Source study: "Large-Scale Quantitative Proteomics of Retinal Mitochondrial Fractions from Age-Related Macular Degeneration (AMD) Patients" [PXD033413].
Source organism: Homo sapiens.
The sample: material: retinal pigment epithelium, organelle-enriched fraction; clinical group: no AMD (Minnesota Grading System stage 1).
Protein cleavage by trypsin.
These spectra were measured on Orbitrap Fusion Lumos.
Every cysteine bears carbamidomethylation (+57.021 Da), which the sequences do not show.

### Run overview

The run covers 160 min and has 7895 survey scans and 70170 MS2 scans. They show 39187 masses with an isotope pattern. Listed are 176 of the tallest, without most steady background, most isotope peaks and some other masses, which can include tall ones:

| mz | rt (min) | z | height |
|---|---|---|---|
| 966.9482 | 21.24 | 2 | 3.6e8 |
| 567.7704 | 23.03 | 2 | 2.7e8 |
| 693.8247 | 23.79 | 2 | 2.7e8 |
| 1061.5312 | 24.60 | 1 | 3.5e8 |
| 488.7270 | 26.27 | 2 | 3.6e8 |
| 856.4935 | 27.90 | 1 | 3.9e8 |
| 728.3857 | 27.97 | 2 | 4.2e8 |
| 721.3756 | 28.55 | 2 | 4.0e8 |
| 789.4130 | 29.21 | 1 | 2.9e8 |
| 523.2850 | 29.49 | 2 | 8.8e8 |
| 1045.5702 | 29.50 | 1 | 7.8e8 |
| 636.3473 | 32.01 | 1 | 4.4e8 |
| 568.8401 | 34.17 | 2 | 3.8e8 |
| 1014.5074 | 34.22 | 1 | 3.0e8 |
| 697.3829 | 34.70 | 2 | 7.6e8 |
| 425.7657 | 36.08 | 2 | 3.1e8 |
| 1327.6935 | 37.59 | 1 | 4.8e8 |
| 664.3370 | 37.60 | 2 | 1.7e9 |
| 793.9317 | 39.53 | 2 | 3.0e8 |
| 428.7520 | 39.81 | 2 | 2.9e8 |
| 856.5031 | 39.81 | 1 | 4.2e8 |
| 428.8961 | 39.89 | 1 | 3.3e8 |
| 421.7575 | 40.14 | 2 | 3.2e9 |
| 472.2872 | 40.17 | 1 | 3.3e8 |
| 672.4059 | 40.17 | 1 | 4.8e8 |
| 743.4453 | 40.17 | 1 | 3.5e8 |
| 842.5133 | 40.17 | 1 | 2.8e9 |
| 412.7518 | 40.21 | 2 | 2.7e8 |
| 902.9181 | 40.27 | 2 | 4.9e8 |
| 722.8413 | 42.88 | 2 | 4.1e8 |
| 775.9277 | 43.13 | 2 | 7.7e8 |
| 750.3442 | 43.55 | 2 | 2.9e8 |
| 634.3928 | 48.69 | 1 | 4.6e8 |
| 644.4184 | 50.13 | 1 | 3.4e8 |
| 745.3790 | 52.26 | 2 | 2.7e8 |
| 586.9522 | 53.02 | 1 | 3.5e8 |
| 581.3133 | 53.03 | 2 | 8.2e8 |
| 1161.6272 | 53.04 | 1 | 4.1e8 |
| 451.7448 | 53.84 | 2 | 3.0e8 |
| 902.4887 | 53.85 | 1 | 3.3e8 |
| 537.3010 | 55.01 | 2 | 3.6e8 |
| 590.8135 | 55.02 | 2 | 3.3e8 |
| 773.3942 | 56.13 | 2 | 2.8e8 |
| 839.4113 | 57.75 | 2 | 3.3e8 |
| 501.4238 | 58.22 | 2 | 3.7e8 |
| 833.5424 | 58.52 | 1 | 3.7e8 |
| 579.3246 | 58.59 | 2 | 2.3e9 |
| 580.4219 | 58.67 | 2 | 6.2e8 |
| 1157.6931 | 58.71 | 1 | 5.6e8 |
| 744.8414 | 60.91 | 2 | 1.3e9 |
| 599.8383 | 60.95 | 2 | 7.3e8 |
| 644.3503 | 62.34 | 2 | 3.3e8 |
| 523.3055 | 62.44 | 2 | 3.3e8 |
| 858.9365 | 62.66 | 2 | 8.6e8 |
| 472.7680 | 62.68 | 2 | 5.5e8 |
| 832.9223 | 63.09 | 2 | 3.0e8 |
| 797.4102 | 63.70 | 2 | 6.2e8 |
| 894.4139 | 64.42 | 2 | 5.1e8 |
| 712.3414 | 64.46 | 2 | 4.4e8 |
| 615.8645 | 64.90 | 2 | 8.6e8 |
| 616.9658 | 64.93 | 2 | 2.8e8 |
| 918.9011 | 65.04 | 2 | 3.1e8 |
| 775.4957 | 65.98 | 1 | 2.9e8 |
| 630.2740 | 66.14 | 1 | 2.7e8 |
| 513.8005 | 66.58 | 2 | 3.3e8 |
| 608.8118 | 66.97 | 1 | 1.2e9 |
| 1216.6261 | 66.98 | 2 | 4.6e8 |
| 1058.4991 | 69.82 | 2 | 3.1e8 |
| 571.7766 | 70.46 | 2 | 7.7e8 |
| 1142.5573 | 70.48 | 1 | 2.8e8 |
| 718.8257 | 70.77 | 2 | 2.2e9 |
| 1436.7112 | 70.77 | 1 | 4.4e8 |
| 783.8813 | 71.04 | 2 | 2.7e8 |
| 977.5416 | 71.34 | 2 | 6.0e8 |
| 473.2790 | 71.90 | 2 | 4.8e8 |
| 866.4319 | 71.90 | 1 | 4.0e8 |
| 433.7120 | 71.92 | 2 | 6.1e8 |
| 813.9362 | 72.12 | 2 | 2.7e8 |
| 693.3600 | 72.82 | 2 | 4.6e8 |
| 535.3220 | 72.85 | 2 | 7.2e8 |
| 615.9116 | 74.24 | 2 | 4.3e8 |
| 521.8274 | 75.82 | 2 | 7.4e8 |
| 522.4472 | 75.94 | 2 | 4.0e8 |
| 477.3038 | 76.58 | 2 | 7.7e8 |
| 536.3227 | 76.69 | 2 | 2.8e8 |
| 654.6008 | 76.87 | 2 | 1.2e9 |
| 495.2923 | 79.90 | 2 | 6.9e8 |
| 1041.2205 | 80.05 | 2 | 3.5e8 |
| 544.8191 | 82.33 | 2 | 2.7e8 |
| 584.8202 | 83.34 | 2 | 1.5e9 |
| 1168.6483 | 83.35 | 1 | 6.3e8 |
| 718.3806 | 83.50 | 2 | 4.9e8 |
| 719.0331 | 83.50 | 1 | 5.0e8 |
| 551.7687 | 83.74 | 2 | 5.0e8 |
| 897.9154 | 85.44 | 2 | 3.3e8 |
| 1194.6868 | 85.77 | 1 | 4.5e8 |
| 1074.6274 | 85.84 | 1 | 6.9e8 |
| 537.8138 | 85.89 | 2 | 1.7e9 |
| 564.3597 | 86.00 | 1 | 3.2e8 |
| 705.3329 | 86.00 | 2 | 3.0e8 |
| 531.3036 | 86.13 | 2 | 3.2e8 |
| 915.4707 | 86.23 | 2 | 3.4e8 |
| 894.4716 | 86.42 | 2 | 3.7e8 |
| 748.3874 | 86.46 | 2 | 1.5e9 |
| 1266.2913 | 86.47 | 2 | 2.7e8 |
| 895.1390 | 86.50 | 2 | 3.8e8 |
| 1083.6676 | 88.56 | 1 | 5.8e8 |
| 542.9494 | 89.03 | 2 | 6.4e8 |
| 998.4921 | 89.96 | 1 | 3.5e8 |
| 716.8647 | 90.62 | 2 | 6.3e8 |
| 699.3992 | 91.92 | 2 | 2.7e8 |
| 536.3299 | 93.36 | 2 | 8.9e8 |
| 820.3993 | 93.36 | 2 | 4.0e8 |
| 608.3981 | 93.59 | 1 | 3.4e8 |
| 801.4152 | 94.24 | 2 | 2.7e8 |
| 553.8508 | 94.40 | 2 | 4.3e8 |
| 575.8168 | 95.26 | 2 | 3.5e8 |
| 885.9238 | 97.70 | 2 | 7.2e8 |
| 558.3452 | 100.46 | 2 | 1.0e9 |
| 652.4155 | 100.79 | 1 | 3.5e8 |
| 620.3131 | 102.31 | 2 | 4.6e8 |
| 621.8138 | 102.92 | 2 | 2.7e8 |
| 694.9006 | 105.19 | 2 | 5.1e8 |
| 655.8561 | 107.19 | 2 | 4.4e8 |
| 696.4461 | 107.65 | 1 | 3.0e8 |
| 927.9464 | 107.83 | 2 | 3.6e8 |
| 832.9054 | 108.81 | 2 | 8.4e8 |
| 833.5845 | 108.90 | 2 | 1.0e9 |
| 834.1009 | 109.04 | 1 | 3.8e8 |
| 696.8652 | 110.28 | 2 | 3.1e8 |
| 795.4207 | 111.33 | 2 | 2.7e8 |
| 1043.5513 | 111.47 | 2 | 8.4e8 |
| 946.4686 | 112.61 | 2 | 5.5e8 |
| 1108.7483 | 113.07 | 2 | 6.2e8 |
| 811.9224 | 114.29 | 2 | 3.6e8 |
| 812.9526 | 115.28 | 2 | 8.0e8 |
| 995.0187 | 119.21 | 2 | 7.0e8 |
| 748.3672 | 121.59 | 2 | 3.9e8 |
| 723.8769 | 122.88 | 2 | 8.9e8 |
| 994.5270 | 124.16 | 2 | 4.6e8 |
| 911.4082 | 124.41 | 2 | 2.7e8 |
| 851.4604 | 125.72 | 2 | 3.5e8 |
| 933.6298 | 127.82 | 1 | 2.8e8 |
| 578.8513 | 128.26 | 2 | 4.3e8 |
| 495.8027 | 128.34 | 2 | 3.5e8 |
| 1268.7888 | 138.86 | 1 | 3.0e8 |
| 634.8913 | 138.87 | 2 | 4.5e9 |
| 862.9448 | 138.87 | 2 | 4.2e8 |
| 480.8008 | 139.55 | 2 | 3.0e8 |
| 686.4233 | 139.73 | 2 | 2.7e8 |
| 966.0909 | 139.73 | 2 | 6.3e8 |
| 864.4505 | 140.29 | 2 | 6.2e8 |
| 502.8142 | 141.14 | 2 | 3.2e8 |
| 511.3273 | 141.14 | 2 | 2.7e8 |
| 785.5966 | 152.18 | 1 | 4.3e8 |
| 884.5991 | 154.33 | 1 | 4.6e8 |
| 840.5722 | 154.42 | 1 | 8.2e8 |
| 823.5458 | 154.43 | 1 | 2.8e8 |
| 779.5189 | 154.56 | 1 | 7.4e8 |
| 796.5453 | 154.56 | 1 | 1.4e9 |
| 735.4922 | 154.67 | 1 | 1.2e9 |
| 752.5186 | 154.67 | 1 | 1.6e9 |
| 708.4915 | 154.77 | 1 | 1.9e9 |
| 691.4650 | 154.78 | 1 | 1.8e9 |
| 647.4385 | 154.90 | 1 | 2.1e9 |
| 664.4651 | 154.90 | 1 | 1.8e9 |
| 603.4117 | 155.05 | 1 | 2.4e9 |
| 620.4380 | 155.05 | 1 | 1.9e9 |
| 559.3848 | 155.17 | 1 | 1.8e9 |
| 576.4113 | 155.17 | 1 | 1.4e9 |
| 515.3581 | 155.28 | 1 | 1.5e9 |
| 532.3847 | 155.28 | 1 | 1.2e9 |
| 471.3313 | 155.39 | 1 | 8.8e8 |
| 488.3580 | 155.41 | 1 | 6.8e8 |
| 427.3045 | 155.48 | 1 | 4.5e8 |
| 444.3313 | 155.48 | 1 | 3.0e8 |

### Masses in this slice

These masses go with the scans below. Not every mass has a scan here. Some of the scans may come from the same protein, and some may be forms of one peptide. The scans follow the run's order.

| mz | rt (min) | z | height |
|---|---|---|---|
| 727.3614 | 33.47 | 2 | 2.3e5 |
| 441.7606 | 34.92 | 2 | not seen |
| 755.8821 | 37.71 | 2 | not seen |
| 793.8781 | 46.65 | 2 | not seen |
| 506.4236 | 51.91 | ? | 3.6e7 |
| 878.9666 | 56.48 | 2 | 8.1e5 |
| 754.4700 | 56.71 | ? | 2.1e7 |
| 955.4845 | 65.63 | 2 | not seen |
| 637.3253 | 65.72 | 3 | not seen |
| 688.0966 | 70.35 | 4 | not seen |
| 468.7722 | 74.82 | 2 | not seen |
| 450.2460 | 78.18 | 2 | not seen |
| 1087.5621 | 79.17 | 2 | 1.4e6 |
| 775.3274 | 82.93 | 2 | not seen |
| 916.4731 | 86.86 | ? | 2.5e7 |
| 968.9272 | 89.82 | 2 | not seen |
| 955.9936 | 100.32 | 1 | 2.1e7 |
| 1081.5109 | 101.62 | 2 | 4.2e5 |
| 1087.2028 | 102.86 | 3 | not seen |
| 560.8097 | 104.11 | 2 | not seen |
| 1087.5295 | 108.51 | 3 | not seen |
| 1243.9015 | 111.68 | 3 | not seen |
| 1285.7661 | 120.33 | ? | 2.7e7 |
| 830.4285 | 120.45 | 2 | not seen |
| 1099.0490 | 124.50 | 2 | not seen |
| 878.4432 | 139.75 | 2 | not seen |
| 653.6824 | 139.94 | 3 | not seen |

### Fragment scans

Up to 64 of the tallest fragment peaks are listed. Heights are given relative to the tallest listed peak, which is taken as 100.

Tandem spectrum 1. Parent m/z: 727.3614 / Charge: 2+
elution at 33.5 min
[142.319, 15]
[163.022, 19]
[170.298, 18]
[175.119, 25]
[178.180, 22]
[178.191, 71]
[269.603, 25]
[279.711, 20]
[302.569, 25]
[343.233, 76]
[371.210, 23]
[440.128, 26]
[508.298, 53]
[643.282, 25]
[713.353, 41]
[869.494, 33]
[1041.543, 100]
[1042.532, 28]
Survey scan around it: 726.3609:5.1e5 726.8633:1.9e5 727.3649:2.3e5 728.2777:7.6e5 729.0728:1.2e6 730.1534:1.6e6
Peak annotations: 175.119 -> y1 +R, 508.298 -> y4 +PHV, 869.494 -> y7 +TFL, 1041.543 -> y9 +GD
Interpretation: STSHGDTFLPHVR
Estimated confidence: fairly confident, 90%

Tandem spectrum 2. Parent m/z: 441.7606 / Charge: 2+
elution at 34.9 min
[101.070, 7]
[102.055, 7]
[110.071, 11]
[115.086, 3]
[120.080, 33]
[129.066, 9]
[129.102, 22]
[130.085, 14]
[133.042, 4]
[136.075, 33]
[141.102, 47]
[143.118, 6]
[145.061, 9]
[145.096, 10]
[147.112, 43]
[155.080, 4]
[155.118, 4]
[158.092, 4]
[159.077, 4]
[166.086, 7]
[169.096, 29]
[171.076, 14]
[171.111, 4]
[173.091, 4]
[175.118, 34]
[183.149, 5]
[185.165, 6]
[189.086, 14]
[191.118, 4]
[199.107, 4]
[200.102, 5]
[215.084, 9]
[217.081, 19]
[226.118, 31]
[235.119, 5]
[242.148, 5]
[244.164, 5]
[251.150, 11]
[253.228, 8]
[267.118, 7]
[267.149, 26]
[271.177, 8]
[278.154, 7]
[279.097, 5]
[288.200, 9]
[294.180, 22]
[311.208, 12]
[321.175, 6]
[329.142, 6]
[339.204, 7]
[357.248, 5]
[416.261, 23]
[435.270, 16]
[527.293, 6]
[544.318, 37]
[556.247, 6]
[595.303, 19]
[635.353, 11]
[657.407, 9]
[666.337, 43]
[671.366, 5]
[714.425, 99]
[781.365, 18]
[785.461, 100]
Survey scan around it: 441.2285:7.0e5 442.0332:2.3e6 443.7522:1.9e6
Peak annotations: 175.118 -> y1 +R, 288.200 -> y2 +L, 416.261 -> y4 +GA, 544.318 -> y5 +Q, 657.407 -> y6 +L, 714.425 -> y7 +G, 785.461 -> y8 +A, 169.096 -> b2 +PA, 226.118 -> b3 +G, 339.204 -> b4 +L, 158.092 -> y1-17, 271.177 -> y2-17, 527.293 -> y5-17, 141.102 -> a2, 311.208 -> a4, 129.066 -> internal AG, 143.118 -> internal GL-28, 171.111 -> internal GL, 242.148 -> internal LQ, 101.070 -> immonium Q
Interpretation: PAGLQGALR
Estimated confidence: confident, 99%

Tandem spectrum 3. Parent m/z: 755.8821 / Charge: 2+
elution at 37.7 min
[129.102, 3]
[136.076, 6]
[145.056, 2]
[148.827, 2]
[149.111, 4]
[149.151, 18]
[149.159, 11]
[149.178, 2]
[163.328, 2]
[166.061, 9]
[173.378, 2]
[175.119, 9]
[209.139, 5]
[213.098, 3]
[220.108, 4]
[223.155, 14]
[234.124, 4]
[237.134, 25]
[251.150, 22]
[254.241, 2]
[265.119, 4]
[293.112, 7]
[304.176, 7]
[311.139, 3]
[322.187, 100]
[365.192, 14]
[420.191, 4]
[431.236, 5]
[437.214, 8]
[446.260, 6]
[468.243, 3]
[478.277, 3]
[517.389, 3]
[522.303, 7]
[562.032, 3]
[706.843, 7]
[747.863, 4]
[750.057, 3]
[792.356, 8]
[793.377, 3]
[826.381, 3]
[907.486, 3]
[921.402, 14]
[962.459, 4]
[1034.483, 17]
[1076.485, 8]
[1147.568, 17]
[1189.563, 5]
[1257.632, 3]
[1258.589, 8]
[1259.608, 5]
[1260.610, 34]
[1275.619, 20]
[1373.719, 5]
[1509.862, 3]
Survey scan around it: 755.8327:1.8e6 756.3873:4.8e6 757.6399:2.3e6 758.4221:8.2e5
Peak annotations: 175.119 -> y1 +R, 431.236 -> y4 +QAG, 962.459 -> y9, 1076.485 -> y10 +N, 1189.563 -> y11 +L, 1260.610 -> y12 +A, 1373.719 -> y13 +L, 251.150 -> b2 +HL, 322.187 -> b3 +A, 304.176 -> b3-18, 223.155 -> a2
Interpretation: HLALNSELSDQAGR
Estimated confidence: confident, 99%

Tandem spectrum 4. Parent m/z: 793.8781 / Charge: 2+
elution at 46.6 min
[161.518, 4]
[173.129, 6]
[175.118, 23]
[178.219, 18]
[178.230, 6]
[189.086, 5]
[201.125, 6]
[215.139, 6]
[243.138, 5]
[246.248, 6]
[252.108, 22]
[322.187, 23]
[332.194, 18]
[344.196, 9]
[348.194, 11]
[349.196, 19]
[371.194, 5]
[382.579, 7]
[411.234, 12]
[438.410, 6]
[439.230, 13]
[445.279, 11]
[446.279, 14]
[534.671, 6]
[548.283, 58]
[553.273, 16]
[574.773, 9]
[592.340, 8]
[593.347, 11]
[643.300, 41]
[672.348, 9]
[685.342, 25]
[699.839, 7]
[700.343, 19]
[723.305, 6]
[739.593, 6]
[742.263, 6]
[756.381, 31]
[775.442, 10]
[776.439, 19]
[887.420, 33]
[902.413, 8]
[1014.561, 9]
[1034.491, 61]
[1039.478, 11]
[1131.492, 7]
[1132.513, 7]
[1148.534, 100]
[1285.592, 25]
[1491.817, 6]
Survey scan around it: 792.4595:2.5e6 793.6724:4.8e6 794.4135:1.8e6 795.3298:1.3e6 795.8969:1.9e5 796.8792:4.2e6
Peak annotations: 175.118 -> y1 +R, 322.187 -> y2 +F, 548.283 -> y4 +PE, 685.342 -> y5 +H, 756.381 -> y6 +A, 887.420 -> y7 +M, 1034.491 -> y8 +F, 1148.534 -> y9 +N, 574.773 -> y9^2, 1285.592 -> y10 +H, 643.300 -> y10^2, 699.839 -> y11^2 +I, 189.086 -> b2 +TS, 439.230 -> b4 +IH, 553.273 -> b5 +N, 700.343 -> b6 +F, 902.413 -> b8 +MA, 1039.478 -> b9 +H, 1131.492 -> y9-17, 411.234 -> a4, 672.348 -> a6, 173.129 -> internal SI-28, 201.125 -> internal SI, 252.108 -> internal HN
Interpretation: TSIHNFMAHPEFR
Estimated confidence: confident, 99%

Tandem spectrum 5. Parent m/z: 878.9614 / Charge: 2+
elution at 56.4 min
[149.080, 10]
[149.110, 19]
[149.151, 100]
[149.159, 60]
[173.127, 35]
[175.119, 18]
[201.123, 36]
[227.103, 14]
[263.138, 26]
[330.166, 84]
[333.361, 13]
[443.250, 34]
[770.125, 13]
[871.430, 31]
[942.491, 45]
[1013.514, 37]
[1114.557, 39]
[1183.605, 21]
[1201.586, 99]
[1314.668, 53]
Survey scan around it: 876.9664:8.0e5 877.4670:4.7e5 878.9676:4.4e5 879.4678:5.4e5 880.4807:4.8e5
Peak annotations: 175.119 -> y1 +R, 871.430 -> y8, 942.491 -> y9 +A, 1013.514 -> y10 +A, 1114.557 -> y11 +T, 1201.586 -> y12 +S, 1314.668 -> y13 +I, 201.123 -> b2 +SL, 330.166 -> b3 +E, 443.250 -> b4 +I, 173.127 -> a2
Interpretation: SLEIISTAASHSNSAIR
Estimated confidence: confident, 99%

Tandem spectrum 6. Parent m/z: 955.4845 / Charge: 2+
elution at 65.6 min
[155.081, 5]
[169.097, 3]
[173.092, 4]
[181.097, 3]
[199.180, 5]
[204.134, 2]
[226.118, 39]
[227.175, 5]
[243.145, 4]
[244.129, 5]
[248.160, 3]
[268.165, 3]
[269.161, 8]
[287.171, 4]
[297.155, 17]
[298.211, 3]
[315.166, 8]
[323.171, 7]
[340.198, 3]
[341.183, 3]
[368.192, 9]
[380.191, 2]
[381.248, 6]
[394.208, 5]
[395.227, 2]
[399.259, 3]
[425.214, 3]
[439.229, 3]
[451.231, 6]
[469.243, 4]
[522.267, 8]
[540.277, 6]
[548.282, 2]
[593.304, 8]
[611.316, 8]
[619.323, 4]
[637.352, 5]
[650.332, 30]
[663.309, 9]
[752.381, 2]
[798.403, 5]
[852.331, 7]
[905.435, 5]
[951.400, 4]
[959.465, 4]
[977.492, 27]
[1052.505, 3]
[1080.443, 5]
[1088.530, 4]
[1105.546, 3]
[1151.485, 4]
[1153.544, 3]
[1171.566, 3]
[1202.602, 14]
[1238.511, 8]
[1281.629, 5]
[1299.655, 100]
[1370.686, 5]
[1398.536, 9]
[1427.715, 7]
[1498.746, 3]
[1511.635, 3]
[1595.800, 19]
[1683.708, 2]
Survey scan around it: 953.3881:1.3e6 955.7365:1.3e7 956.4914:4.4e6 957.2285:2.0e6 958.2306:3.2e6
Peak annotations: 248.160 -> y2 +TK, 395.227 -> y3 +F, 637.352 -> y5 +LE, 752.381 -> y6 +D, 977.492 -> y8 +PQ, 1105.546 -> y9 +Q, 1202.602 -> y10 +P, 1299.655 -> y11 +P, 650.332 -> y11^2, 1370.686 -> y12 +A, 1427.715 -> y13 +G, 1498.746 -> y14 +A, 1595.800 -> y15 +P, 798.403 -> y15^2, 173.092 -> b2 +AT, 244.129 -> b3 +A, 315.166 -> b4 +A, 540.277 -> b7 +PAG, 611.316 -> b8 +A, 1088.530 -> y9-17, 155.081 -> b2-18, 226.118 -> b3-18, 297.155 -> b4-18, 394.208 -> b5-18, 522.267 -> b7-18, 593.304 -> b8-18, 287.171 -> a4, 169.097 -> internal AP, 323.171 -> internal PPQ, 341.183 -> internal TAAP, 451.231 -> internal PQPQ, 548.282 -> internal PPQPQ, 663.309 -> internal PPQPQD
Interpretation: ATAAPAGAPPQPQDLEFTK
Estimated confidence: confident, 99%
Probable co-eluting peptide: LLATLCSAEVCQCAEGK (2+, m/z 955.44): 204.134 -> y2, 227.175 -> b2, 298.211 -> b3, 399.259 -> b4, 852.331 -> y7, 951.400 -> y8, 1080.443 -> y9, 1151.485 -> y10, 1238.511 -> y11, 1398.536 -> y12, 1511.635 -> y13, 1683.708 -> y15

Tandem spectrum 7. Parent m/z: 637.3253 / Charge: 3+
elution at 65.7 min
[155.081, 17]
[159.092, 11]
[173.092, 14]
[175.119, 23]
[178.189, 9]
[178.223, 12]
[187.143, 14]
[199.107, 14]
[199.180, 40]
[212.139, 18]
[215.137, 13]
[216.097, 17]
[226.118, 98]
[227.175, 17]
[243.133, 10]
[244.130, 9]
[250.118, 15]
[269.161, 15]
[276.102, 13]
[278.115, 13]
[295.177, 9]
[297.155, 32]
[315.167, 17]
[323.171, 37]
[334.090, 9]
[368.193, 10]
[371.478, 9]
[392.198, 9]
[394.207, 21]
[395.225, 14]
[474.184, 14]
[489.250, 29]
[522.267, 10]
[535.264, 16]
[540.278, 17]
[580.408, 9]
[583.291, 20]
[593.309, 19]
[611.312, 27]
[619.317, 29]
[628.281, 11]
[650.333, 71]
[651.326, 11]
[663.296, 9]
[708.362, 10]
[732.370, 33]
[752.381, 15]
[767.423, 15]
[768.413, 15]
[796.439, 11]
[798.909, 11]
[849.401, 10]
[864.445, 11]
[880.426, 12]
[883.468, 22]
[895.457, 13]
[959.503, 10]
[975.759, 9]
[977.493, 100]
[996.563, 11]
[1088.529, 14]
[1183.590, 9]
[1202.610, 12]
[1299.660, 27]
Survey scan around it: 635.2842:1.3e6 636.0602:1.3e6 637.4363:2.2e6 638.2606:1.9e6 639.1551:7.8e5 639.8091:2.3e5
The same neutral mass as scan 6, at another charge and at about the same time. The peaks in common include that scan's b7, b8, y3, y6, y8, y10, y11 and y11^2.
Peak annotations: 395.225 -> y3 +FTK, 752.381 -> y6 +DLE, 977.493 -> y8 +PQ, 489.250 -> y8^2, 1202.610 -> y10 +PQ, 1299.660 -> y11 +P, 650.333 -> y11^2, 173.092 -> b2 +AT, 244.130 -> b3 +A, 315.167 -> b4 +A, 540.278 -> b7 +PAG, 611.312 -> b8 +A, 708.362 -> b9 +P, 1088.529 -> y9-17, 155.081 -> b2-18, 226.118 -> b3-18, 297.155 -> b4-18, 394.207 -> b5-18, 522.267 -> b7-18, 593.309 -> b8-18, 215.137 -> internal LE-28, 243.133 -> internal LE, 323.171 -> internal PPQ
Interpretation: ATAAPAGAPPQPQDLEFTK
Estimated confidence: confident, 99%

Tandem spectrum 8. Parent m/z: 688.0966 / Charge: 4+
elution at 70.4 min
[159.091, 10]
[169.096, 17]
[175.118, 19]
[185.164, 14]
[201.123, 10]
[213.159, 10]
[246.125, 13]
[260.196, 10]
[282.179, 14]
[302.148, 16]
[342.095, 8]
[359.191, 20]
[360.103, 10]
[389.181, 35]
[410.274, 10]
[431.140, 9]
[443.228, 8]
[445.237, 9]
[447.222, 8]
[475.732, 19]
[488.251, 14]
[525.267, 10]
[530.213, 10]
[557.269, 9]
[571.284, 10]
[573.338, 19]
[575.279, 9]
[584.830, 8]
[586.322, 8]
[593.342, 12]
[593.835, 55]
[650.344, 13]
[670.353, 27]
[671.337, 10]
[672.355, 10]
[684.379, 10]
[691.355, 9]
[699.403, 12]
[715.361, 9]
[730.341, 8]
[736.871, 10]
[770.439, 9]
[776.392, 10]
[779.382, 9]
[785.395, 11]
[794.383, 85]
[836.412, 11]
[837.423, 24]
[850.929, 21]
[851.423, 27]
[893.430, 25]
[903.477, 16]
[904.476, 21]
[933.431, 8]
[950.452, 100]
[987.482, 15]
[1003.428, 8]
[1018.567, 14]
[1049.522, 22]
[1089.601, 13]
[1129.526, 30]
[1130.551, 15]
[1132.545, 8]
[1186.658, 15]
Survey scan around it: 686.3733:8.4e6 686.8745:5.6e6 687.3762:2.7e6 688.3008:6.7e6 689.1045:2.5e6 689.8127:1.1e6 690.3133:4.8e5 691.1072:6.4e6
Peak annotations: 359.191 -> y3 +PDK, 650.344 -> y5 +YK, 779.382 -> y6 +E, 836.412 -> y7 +G, 893.430 -> y8 +G, 447.222 -> y8^2, 950.452 -> y9 +G, 475.732 -> y9^2, 1049.522 -> y10 +V, 525.267 -> y10^2, 410.274 -> b4, 987.482 -> b11, 672.355 -> b14^2 +KDL, 736.871 -> b15^2 +E, 794.383 -> b16^2 +D, 850.929 -> b17^2 +I, 933.431 -> y9-17, 282.179 -> internal PIA, 851.423 -> b17^2 isotope
Interpretation: KPIAGGGGFSDKDLEDIVGGGEYKPDK
Estimated confidence: fairly confident, 90%

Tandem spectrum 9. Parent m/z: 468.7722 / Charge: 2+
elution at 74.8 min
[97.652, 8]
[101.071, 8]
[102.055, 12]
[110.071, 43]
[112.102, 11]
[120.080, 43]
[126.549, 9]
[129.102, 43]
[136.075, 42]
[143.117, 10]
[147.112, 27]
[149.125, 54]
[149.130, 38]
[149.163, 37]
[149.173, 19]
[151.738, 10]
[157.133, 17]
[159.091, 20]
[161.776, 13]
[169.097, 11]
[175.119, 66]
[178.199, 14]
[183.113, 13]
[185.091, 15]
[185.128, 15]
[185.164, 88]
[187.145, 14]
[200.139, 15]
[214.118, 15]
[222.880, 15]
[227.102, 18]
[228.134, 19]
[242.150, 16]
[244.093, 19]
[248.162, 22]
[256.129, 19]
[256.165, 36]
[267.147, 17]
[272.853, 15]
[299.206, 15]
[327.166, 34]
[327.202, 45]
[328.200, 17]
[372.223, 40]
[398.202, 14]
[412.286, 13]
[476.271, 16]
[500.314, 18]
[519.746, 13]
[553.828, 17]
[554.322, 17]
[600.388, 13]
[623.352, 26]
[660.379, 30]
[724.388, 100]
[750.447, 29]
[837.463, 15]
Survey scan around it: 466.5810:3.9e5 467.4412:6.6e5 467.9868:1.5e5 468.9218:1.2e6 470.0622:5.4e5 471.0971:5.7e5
Peak annotations: 147.112 -> y1 +K, 248.162 -> y2 +T, 476.271 -> y4 +DL, 623.352 -> y5 +F, 724.388 -> y6 +T, 837.463 -> y7 +L, 129.102 -> y1-18, 185.164 -> a2, 120.080 -> immonium F
Interpretation: VLTFDLTK
Estimated confidence: fairly confident, 90%

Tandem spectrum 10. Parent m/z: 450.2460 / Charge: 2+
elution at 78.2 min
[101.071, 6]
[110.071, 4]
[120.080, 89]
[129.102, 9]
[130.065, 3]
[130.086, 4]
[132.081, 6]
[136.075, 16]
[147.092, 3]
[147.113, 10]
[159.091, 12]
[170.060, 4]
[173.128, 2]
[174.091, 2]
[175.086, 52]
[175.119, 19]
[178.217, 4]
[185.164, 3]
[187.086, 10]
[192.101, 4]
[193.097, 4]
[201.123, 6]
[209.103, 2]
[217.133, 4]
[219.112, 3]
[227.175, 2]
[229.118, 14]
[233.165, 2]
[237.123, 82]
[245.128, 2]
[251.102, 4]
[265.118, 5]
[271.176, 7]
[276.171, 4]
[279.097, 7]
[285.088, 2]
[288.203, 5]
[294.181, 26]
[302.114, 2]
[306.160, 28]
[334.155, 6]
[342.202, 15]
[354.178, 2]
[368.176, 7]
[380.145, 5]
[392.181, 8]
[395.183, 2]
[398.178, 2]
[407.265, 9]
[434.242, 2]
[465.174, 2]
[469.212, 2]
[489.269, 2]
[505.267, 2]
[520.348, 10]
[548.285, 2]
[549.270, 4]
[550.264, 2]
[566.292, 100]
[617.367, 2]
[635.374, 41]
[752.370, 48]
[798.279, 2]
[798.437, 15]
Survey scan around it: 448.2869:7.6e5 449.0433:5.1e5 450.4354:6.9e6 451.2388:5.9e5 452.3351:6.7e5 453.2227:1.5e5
Peak annotations: 147.113 -> y1 +K, 294.181 -> y2 +F, 407.265 -> y3 +L, 520.348 -> y4 +L, 635.374 -> y5 +D, 798.437 -> y6 +Y, 265.118 -> b2 +TY, 380.145 -> b3 +D, 129.102 -> y1-18, 130.086 -> y1-17, 276.171 -> y2-18, 617.367 -> y5-18, 237.123 -> a2, 201.123 -> internal DL-28, 227.175 -> internal LL, 229.118 -> internal DL, 251.102 -> internal YD-28, 279.097 -> internal YD, 342.202 -> internal DLL, 392.181 -> internal YDL, 489.269 -> internal DLLF, 505.267 -> internal YDLL, 120.080 -> immonium F, 136.075 -> immonium Y
Interpretation: TYDLLFK
Estimated confidence: confident, 99%

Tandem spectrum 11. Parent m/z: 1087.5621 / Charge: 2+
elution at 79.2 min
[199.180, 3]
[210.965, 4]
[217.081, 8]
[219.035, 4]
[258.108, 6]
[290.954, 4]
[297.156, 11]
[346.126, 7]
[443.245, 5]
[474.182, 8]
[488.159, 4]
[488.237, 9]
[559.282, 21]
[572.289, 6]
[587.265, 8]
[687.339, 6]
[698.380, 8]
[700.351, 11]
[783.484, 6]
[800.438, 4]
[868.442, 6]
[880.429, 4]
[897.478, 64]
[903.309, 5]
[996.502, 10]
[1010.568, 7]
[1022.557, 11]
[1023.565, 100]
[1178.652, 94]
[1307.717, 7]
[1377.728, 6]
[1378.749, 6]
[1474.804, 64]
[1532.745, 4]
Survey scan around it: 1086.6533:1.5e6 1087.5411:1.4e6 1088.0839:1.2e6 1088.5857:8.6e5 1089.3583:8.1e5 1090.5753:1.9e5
Peak annotations: -
Interpretation: unassigned

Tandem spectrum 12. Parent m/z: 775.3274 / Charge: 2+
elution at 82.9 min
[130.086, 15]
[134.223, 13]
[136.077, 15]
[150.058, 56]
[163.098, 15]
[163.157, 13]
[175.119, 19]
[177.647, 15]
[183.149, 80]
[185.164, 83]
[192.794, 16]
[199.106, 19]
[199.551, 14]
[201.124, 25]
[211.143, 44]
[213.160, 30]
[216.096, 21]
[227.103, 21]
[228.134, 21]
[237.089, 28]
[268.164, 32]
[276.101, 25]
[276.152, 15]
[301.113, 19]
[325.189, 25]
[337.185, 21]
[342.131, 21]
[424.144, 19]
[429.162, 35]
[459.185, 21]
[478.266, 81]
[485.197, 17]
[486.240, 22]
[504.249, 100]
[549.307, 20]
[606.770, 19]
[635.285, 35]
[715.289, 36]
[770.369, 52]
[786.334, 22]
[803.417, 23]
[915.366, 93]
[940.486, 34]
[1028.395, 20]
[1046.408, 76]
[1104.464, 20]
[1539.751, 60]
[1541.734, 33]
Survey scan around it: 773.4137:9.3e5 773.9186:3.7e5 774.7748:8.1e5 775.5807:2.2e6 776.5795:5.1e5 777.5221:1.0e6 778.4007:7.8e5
Peak annotations: 150.058 -> y1 +M, 237.089 -> y2 +S, 504.249 -> y5 +PIG, 635.285 -> y6 +M, 429.162 -> b4, 715.289 -> b7 +SQA, 786.334 -> b8 +A, 915.366 -> b9 +E, 1046.408 -> b10 +M, 276.101 -> y3-18, 486.240 -> y5-18, 1104.464 -> y11-17, 1028.395 -> b10-18, 268.164 -> internal PIG, 342.131 -> internal PED
Interpretation: SPEDSQAAEMPIGSM
Estimated confidence: confident, 99%

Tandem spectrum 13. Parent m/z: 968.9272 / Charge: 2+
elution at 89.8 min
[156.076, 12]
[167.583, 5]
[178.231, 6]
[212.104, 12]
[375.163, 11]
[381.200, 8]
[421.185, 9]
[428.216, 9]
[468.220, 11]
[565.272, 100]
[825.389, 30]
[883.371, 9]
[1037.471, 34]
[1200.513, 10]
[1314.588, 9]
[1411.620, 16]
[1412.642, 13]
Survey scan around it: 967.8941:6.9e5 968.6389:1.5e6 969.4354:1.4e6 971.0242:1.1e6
Peak annotations: 156.076 -> y1 +H, 468.220 -> y4 +PNT, 565.272 -> y5 +P, 825.389 -> y7 +PY, 1037.471 -> y9 +PD, 1200.513 -> y10 +Y, 1314.588 -> y11 +N, 1411.620 -> y12 +P, 421.185 -> b4-18, 883.371 -> b8-17, 212.104 -> internal PN, 375.163 -> internal PNY
Interpretation: GFFSSPNYPDPYPPNTH
Estimated confidence: confident, 99%

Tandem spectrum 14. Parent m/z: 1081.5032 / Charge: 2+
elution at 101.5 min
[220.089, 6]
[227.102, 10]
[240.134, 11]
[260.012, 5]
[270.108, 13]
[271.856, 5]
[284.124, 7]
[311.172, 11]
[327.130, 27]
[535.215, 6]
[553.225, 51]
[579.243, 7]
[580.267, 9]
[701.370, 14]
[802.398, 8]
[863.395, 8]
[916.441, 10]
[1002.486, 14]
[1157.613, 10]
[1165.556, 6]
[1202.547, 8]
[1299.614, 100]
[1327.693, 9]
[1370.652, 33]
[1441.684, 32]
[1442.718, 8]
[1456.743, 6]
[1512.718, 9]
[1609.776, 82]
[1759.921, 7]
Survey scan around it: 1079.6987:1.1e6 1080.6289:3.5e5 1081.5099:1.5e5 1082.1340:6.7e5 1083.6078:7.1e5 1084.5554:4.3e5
Peak annotations: 1370.652 -> y12, 1441.684 -> y13 +A, 1512.718 -> y14 +A, 1609.776 -> y15 +P, 227.102 -> b2 +EP, 284.124 -> b3 +G, 553.225 -> b6 +PDG, 535.215 -> b6-18, 240.134 -> internal PAA, 270.108 -> internal GPD, 327.130 -> internal GPDG
Interpretation: EPGPDGPAASGPAAIREGWFR and an aluminium ion in place of three protons (+23.958 Da), position not fixed by the fragments
Estimated confidence: doubtful, 35%
Also possible: another sequence or form (leaning, 65%)

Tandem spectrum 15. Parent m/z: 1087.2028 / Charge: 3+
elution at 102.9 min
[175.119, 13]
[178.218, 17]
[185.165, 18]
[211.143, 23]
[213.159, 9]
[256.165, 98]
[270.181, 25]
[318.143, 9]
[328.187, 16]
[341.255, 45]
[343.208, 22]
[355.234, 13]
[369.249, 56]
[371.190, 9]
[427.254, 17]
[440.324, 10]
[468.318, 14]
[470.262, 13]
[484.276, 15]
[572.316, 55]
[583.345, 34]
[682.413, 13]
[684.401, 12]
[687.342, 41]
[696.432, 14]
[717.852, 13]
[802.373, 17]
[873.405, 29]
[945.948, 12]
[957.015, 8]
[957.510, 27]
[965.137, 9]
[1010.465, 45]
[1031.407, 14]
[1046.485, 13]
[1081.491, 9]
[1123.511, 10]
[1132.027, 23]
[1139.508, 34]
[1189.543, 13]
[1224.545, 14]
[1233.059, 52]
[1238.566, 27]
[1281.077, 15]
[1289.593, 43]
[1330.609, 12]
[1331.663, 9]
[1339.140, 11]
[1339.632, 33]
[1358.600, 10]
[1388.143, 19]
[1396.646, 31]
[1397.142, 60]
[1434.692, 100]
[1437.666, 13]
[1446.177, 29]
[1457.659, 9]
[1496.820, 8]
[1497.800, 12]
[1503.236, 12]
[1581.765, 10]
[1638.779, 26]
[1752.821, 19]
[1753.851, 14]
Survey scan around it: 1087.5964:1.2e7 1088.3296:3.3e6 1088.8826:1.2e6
Peak annotations: 175.119 -> y1 +R, 343.208 -> y3 +PA, 572.316 -> y5 +TQ, 687.342 -> y6 +D, 802.373 -> y7 +D, 873.405 -> y8 +A, 1010.465 -> y9 +H, 1139.508 -> y10 +E, 1238.566 -> y11 +V, 1434.692 -> y13 +PV, 717.852 -> y13^2, 1581.765 -> y14 +F, 1638.779 -> y15 +G, 1752.821 -> y16 +N, 1132.027 -> y21^2, 1189.543 -> y22^2 +D, 1233.059 -> y23^2 +S, 1289.593 -> y24^2 +L, 1339.140 -> y25^2 +V, 1396.646 -> y26^2 +D, 1446.177 -> y27^2 +V, 256.165 -> b3 +VGV, 369.249 -> b4 +I, 468.318 -> b5 +V, 583.345 -> b6 +D, 682.413 -> b7 +V, 1123.511 -> y21-17^2, 1224.545 -> y23-17^2, 1281.077 -> y24-17^2, 1330.609 -> y25-17^2, 1388.143 -> y26-17^2, 1437.666 -> y27-17^2, 341.255 -> a4, 440.324 -> a5, 185.165 -> internal VI-28, 213.159 -> internal VI, 270.181 -> internal GVI, 328.187 -> internal IVD, 427.254 -> internal VIVD, 1339.632 -> y25^2 isotope, 1397.142 -> y26^2 isotope
Interpretation: VGVIVDVLSDTASNHNGFPVVEHADDTQPAR
Estimated confidence: confident, 99%

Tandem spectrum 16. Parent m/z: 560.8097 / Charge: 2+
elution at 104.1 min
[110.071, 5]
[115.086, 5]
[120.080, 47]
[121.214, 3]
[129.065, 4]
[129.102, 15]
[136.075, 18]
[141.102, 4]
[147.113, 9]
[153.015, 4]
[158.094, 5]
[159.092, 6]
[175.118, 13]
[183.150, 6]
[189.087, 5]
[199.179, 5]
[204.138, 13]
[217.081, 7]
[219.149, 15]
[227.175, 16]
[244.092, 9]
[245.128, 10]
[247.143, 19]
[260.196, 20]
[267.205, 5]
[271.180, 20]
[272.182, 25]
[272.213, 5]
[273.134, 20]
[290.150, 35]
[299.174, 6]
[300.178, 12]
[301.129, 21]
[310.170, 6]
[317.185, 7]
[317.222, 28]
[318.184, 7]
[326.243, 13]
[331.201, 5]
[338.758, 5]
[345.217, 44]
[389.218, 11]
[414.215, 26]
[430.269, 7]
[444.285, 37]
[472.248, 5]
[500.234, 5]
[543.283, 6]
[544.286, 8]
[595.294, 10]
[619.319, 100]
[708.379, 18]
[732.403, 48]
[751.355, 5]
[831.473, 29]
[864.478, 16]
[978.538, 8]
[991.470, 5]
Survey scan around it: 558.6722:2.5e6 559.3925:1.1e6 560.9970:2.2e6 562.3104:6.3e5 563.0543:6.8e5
Peak annotations: 175.118 -> y1 +R, 619.319 -> y5, 732.403 -> y6 +L, 831.473 -> y7 +V, 978.538 -> y8 +F, 290.150 -> b3 +AAF, 389.218 -> b4 +V, 158.094 -> y1-17, 115.086 -> a2, 318.184 -> internal AFV, 120.080 -> immonium F
Interpretation: AAFVLPEFAR
Estimated confidence: confident, 99%

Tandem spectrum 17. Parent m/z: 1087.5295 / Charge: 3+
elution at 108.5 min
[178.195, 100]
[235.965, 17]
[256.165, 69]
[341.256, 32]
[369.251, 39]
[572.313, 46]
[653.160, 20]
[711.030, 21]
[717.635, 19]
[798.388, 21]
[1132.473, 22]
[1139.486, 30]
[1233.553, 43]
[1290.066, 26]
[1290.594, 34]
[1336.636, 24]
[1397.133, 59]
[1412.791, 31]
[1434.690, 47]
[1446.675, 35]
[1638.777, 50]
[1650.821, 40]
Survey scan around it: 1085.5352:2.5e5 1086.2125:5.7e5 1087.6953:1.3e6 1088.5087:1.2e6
Compared with scan 15, the neutral mass is about 0.98 Da heavier. Recurring here: that scan's b3, b4, y5, y10, y13 and y15. Shifted by that mass, divided by the ion's charge: scan 15's y23^2 to 1233.553, y24^2 to 1290.066, y26^2 to 1397.133, y27^2 to 1446.675.
Peak annotations: 572.313 -> y5, 1139.486 -> y10, 1434.690 -> y13 +PVV, 1638.777 -> y15 +GF, 1233.553 -> y23^2, 1290.066 -> y24^2 +L, 1397.133 -> y26^2 +DV, 1446.675 -> y27^2 +V, 256.165 -> b3 +VGV, 369.251 -> b4 +I, 1336.636 -> b26-17^2, 341.256 -> a4
Interpretation: VGVIVDVLSDTASNHN(deam)GFPVVEHADDTQPAR
Estimated confidence: leaning, 75%
Also possible: VGVIVDVLSDTASN(deam)HNGFPVVEHADDTQPAR (doubtful, 15%)
The fragments leave the site open.

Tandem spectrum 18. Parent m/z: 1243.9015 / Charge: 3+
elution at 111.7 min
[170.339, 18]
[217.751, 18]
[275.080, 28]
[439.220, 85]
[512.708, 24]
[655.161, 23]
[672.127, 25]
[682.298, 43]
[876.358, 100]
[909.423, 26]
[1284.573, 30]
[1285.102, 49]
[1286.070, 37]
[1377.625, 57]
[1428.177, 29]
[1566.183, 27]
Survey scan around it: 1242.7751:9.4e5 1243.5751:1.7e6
Peak annotations: -
Interpretation: no peptide assigned

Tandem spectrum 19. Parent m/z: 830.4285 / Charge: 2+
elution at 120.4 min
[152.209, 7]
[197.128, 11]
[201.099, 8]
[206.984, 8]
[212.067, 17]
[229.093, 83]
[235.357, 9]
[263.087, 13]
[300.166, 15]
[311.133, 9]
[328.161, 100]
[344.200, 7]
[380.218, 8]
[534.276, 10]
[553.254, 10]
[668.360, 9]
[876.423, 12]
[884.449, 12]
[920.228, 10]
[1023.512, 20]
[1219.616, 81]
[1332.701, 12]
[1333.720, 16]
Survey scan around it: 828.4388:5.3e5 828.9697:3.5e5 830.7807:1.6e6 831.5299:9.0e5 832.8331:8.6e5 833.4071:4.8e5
Peak annotations: 534.276 -> y4, 876.423 -> y7 +DNL, 1023.512 -> y8 +F, 1219.616 -> y10 +PV, 1332.701 -> y11 +L, 229.093 -> b2 +NN, 328.161 -> b3 +V, 212.067 -> b2-17, 311.133 -> b3-17, 201.099 -> a2, 300.166 -> a3, 197.128 -> internal PV, 344.200 -> internal PVF
Interpretation: NNVLPVFDNLMQQK
Estimated confidence: fairly confident, 90%

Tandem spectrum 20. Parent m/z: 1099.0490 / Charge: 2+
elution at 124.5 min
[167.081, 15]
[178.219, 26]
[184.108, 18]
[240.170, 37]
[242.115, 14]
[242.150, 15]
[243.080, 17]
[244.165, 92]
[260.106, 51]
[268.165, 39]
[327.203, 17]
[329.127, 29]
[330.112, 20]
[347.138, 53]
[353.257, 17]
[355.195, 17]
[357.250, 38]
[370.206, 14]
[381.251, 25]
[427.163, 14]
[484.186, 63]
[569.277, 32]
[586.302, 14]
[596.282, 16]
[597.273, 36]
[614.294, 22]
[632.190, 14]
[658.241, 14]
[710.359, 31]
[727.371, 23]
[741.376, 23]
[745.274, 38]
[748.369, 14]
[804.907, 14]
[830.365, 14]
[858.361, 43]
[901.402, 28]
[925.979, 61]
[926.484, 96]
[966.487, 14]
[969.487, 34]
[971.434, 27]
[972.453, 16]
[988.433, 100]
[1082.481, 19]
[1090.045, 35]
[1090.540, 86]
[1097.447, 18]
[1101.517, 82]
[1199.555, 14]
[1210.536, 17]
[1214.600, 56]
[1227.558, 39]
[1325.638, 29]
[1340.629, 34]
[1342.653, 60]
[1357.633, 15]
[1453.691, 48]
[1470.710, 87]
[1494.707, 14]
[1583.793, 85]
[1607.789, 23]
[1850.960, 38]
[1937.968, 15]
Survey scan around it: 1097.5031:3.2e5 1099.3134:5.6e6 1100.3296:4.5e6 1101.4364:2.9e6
Peak annotations: 244.165 -> y2 +PK, 357.250 -> y3 +L, 741.376 -> y6 +SCH, 901.402 -> y7 +C, 988.433 -> y8 +S, 1101.517 -> y9 +L, 1214.600 -> y10 +L, 1342.653 -> y11 +Q, 1470.710 -> y12 +Q, 1583.793 -> y13 +I, 1850.960 -> y16 +PGI, 925.979 -> y16^2, 1937.968 -> y17 +S, 969.487 -> y17^2, 260.106 -> b2 +QM, 347.138 -> b3 +S, 614.294 -> b6 +PGI, 727.371 -> b7 +I, 1325.638 -> y11-17, 1453.691 -> y12-17, 243.080 -> b2-17, 329.127 -> b3-18, 330.112 -> b3-17, 427.163 -> b4-17, 484.186 -> b5-17, 596.282 -> b6-18, 597.273 -> b6-17, 710.359 -> b7-17, 586.302 -> a6, 1090.045 -> p-18^2, 1090.540 -> p-17^2, 242.115 -> internal SPG, 242.150 -> internal IQ, 268.165 -> internal PGI, 355.195 -> internal SPGI, 370.206 -> internal IQQ, 381.251 -> internal PGII, 926.484 -> y16^2 isotope
Interpretation: QMSPGIIQQLLSCSCHLPK
Estimated confidence: confident, 99%

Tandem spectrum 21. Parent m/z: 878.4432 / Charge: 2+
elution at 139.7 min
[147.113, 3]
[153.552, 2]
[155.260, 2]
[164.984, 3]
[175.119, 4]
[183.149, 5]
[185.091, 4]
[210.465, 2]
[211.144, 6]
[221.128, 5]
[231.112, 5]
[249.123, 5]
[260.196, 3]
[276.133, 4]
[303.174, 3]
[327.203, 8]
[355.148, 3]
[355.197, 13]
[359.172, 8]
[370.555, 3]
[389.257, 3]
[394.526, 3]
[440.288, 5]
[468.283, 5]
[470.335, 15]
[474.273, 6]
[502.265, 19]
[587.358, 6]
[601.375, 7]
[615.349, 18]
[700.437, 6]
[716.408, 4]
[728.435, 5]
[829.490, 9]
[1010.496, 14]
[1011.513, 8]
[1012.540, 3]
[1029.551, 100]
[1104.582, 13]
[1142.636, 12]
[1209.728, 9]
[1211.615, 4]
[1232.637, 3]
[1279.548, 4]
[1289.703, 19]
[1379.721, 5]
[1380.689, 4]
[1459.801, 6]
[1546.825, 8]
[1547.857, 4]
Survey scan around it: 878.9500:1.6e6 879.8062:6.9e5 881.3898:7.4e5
Peak annotations: 147.113 -> y1 +K, 260.196 -> y2 +L, 470.335 -> y4 +PL, 601.375 -> y5 +M, 716.408 -> y6 +D, 829.490 -> y7 +I, 1104.582 -> y10 +GSM, 1232.637 -> y11 +Q, 1379.721 -> y12 +F, 276.133 -> b3 +GAF, 1029.551 -> y9-18, 359.172 -> b4-18, 221.128 -> internal FT-28, 231.112 -> internal FT-18, 249.123 -> internal FT
Interpretation: GAFTFQGSMIDMPLLK
Estimated confidence: confident, 99%
Probable co-eluting peptide: IPSGLFIPSMAVGAIAGR (2+, m/z 878.99): 175.119 -> y1, 211.144 -> b2, 355.197 -> b4, 468.283 -> b5, 615.349 -> b6, 728.435 -> b7, 1142.636 -> y12, 1289.703 -> y13

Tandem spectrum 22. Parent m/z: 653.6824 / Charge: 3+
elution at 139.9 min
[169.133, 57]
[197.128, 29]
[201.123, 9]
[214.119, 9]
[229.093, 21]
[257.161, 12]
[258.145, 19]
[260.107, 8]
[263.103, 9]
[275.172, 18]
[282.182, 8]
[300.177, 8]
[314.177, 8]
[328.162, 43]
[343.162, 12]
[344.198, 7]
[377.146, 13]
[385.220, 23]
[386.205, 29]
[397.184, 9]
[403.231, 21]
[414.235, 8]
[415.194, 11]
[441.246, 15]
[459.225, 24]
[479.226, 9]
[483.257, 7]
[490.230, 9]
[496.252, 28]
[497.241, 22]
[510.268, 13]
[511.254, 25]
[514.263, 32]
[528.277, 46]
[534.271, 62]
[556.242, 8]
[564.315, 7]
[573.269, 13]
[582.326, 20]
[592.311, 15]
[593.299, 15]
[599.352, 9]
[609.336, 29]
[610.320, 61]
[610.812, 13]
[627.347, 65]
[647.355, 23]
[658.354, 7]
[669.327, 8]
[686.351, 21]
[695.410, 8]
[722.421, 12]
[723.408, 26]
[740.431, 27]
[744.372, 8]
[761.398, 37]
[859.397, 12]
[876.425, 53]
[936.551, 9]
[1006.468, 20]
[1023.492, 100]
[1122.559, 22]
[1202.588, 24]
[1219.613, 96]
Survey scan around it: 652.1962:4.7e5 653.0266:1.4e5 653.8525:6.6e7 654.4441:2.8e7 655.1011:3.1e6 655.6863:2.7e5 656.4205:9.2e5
Compared with scan 19, the neutral mass is about 299.18 Da heavier. The peaks in common include scan 19's y4, y7, y8 and y10. Shifted by that mass: scan 19's b2 to 528.277 (b5 here), b3 to 627.347 (b6 here).
Peak annotations: 275.172 -> y2 +QK, 403.231 -> y3 +Q, 534.271 -> y4 +M, 647.355 -> y5 +L, 761.398 -> y6 +N, 876.425 -> y7 +D, 1023.492 -> y8 +F, 1122.559 -> y9 +V, 1219.613 -> y10 +P, 201.123 -> b2 +IS, 414.235 -> b4 +VN, 528.277 -> b5 +N, 627.347 -> b6 +V, 740.431 -> b7 +L, 936.551 -> b9 +PV, 257.161 -> y2-18, 258.145 -> y2-17, 385.220 -> y3-18, 386.205 -> y3-17, 744.372 -> y6-17, 859.397 -> y7-17, 1006.468 -> y8-17, 1202.588 -> y10-17, 282.182 -> b3-18, 510.268 -> b5-18, 511.254 -> b5-17, 609.336 -> b6-18, 722.421 -> b7-18, 723.408 -> b7-17, 599.352 -> a6, 169.133 -> internal PV-28, 197.128 -> internal PV, 214.119 -> internal VN, 229.093 -> internal NN, 260.107 -> internal MQ, 263.103 -> internal FD, 328.162 -> internal VNN, 343.162 -> internal DNL, 344.198 -> internal PVF, 377.146 -> internal FDN, 415.194 -> internal SVNN, 441.246 -> internal NNVL, 459.225 -> internal PVFD, 490.230 -> internal FDNL, 573.269 -> internal PVFDN, 686.351 -> internal PVFDNL
Interpretation: ISVNNVLPVFDNLMQQK
Estimated confidence: confident, 99%

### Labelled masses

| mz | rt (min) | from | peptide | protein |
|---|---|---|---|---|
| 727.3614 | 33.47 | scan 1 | STSHGDTFLPHVR | FRMD5 |
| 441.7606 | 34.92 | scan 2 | PAGLQGALR | DHODH |
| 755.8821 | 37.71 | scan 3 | HLALNSELSDQAGR | SLC39A12 |
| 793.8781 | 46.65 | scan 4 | TSIHNFMAHPEFR | ATP2B2 |
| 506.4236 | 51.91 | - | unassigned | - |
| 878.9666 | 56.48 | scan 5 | SLEIISTAASHSNSAIR | FGD4 |
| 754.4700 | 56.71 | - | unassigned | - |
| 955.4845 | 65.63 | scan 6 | ATAAPAGAPPQPQDLEFTK | UQCRC2 |
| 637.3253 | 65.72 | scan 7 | ATAAPAGAPPQPQDLEFTK | UQCRC2 |
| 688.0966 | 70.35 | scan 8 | KPIAGGGGFSDKDLEDIVGGGEYKPDK | CD99L2 |
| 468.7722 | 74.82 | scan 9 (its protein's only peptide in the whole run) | VLTFDLTK | SMC1A (rests on one peptide) |
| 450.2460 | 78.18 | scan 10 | TYDLLFK | RAB10 |
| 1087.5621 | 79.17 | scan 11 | unassigned | - |
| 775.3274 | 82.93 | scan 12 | SPEDSQAAEMPIGSM | SLC39A12 |
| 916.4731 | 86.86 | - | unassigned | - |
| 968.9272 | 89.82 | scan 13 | GFFSSPNYPDPYPPNTH | MFRP |
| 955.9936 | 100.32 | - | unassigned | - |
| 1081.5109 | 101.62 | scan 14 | EPGPDGPAASGPAAIREGWFR, carrying an aluminium ion in place of three protons (+23.958 Da) at an undetermined site (only a guess) | SRM, if the peptide is right |
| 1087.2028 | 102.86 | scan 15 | VGVIVDVLSDTASNHNGFPVVEHADDTQPAR | CLCN7 |
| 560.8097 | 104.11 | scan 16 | AAFVLPEFAR | SRM |
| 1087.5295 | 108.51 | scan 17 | VGVIVDVLSDTASNHN(deam)GFPVVEHADDTQPAR (site uncertain) | CLCN7 |
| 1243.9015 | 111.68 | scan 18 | unassigned | - |
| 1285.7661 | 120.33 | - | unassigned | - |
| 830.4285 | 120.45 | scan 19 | NNVLPVFDNLMQQK | CTSD |
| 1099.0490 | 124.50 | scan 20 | QMSPGIIQQLLSCSCHLPK | SLC39A12 |
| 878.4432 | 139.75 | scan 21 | GAFTFQGSMIDMPLLK | CLYBL |
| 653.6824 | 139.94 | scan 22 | ISVNNVLPVFDNLMQQK | CTSD |

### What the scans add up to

- Scans 3, 12 and 20: 3 peptides of Zinc transporter ZIP12 (SLC39A12, Q504Y0). These scans cover residues 335-353, 489-502 and 513-527 of its 691 residues.
- Scans 19 and 22: 2 peptides of Cathepsin D (CTSD, P07339). These scans cover residues 206-222 of its 412 residues.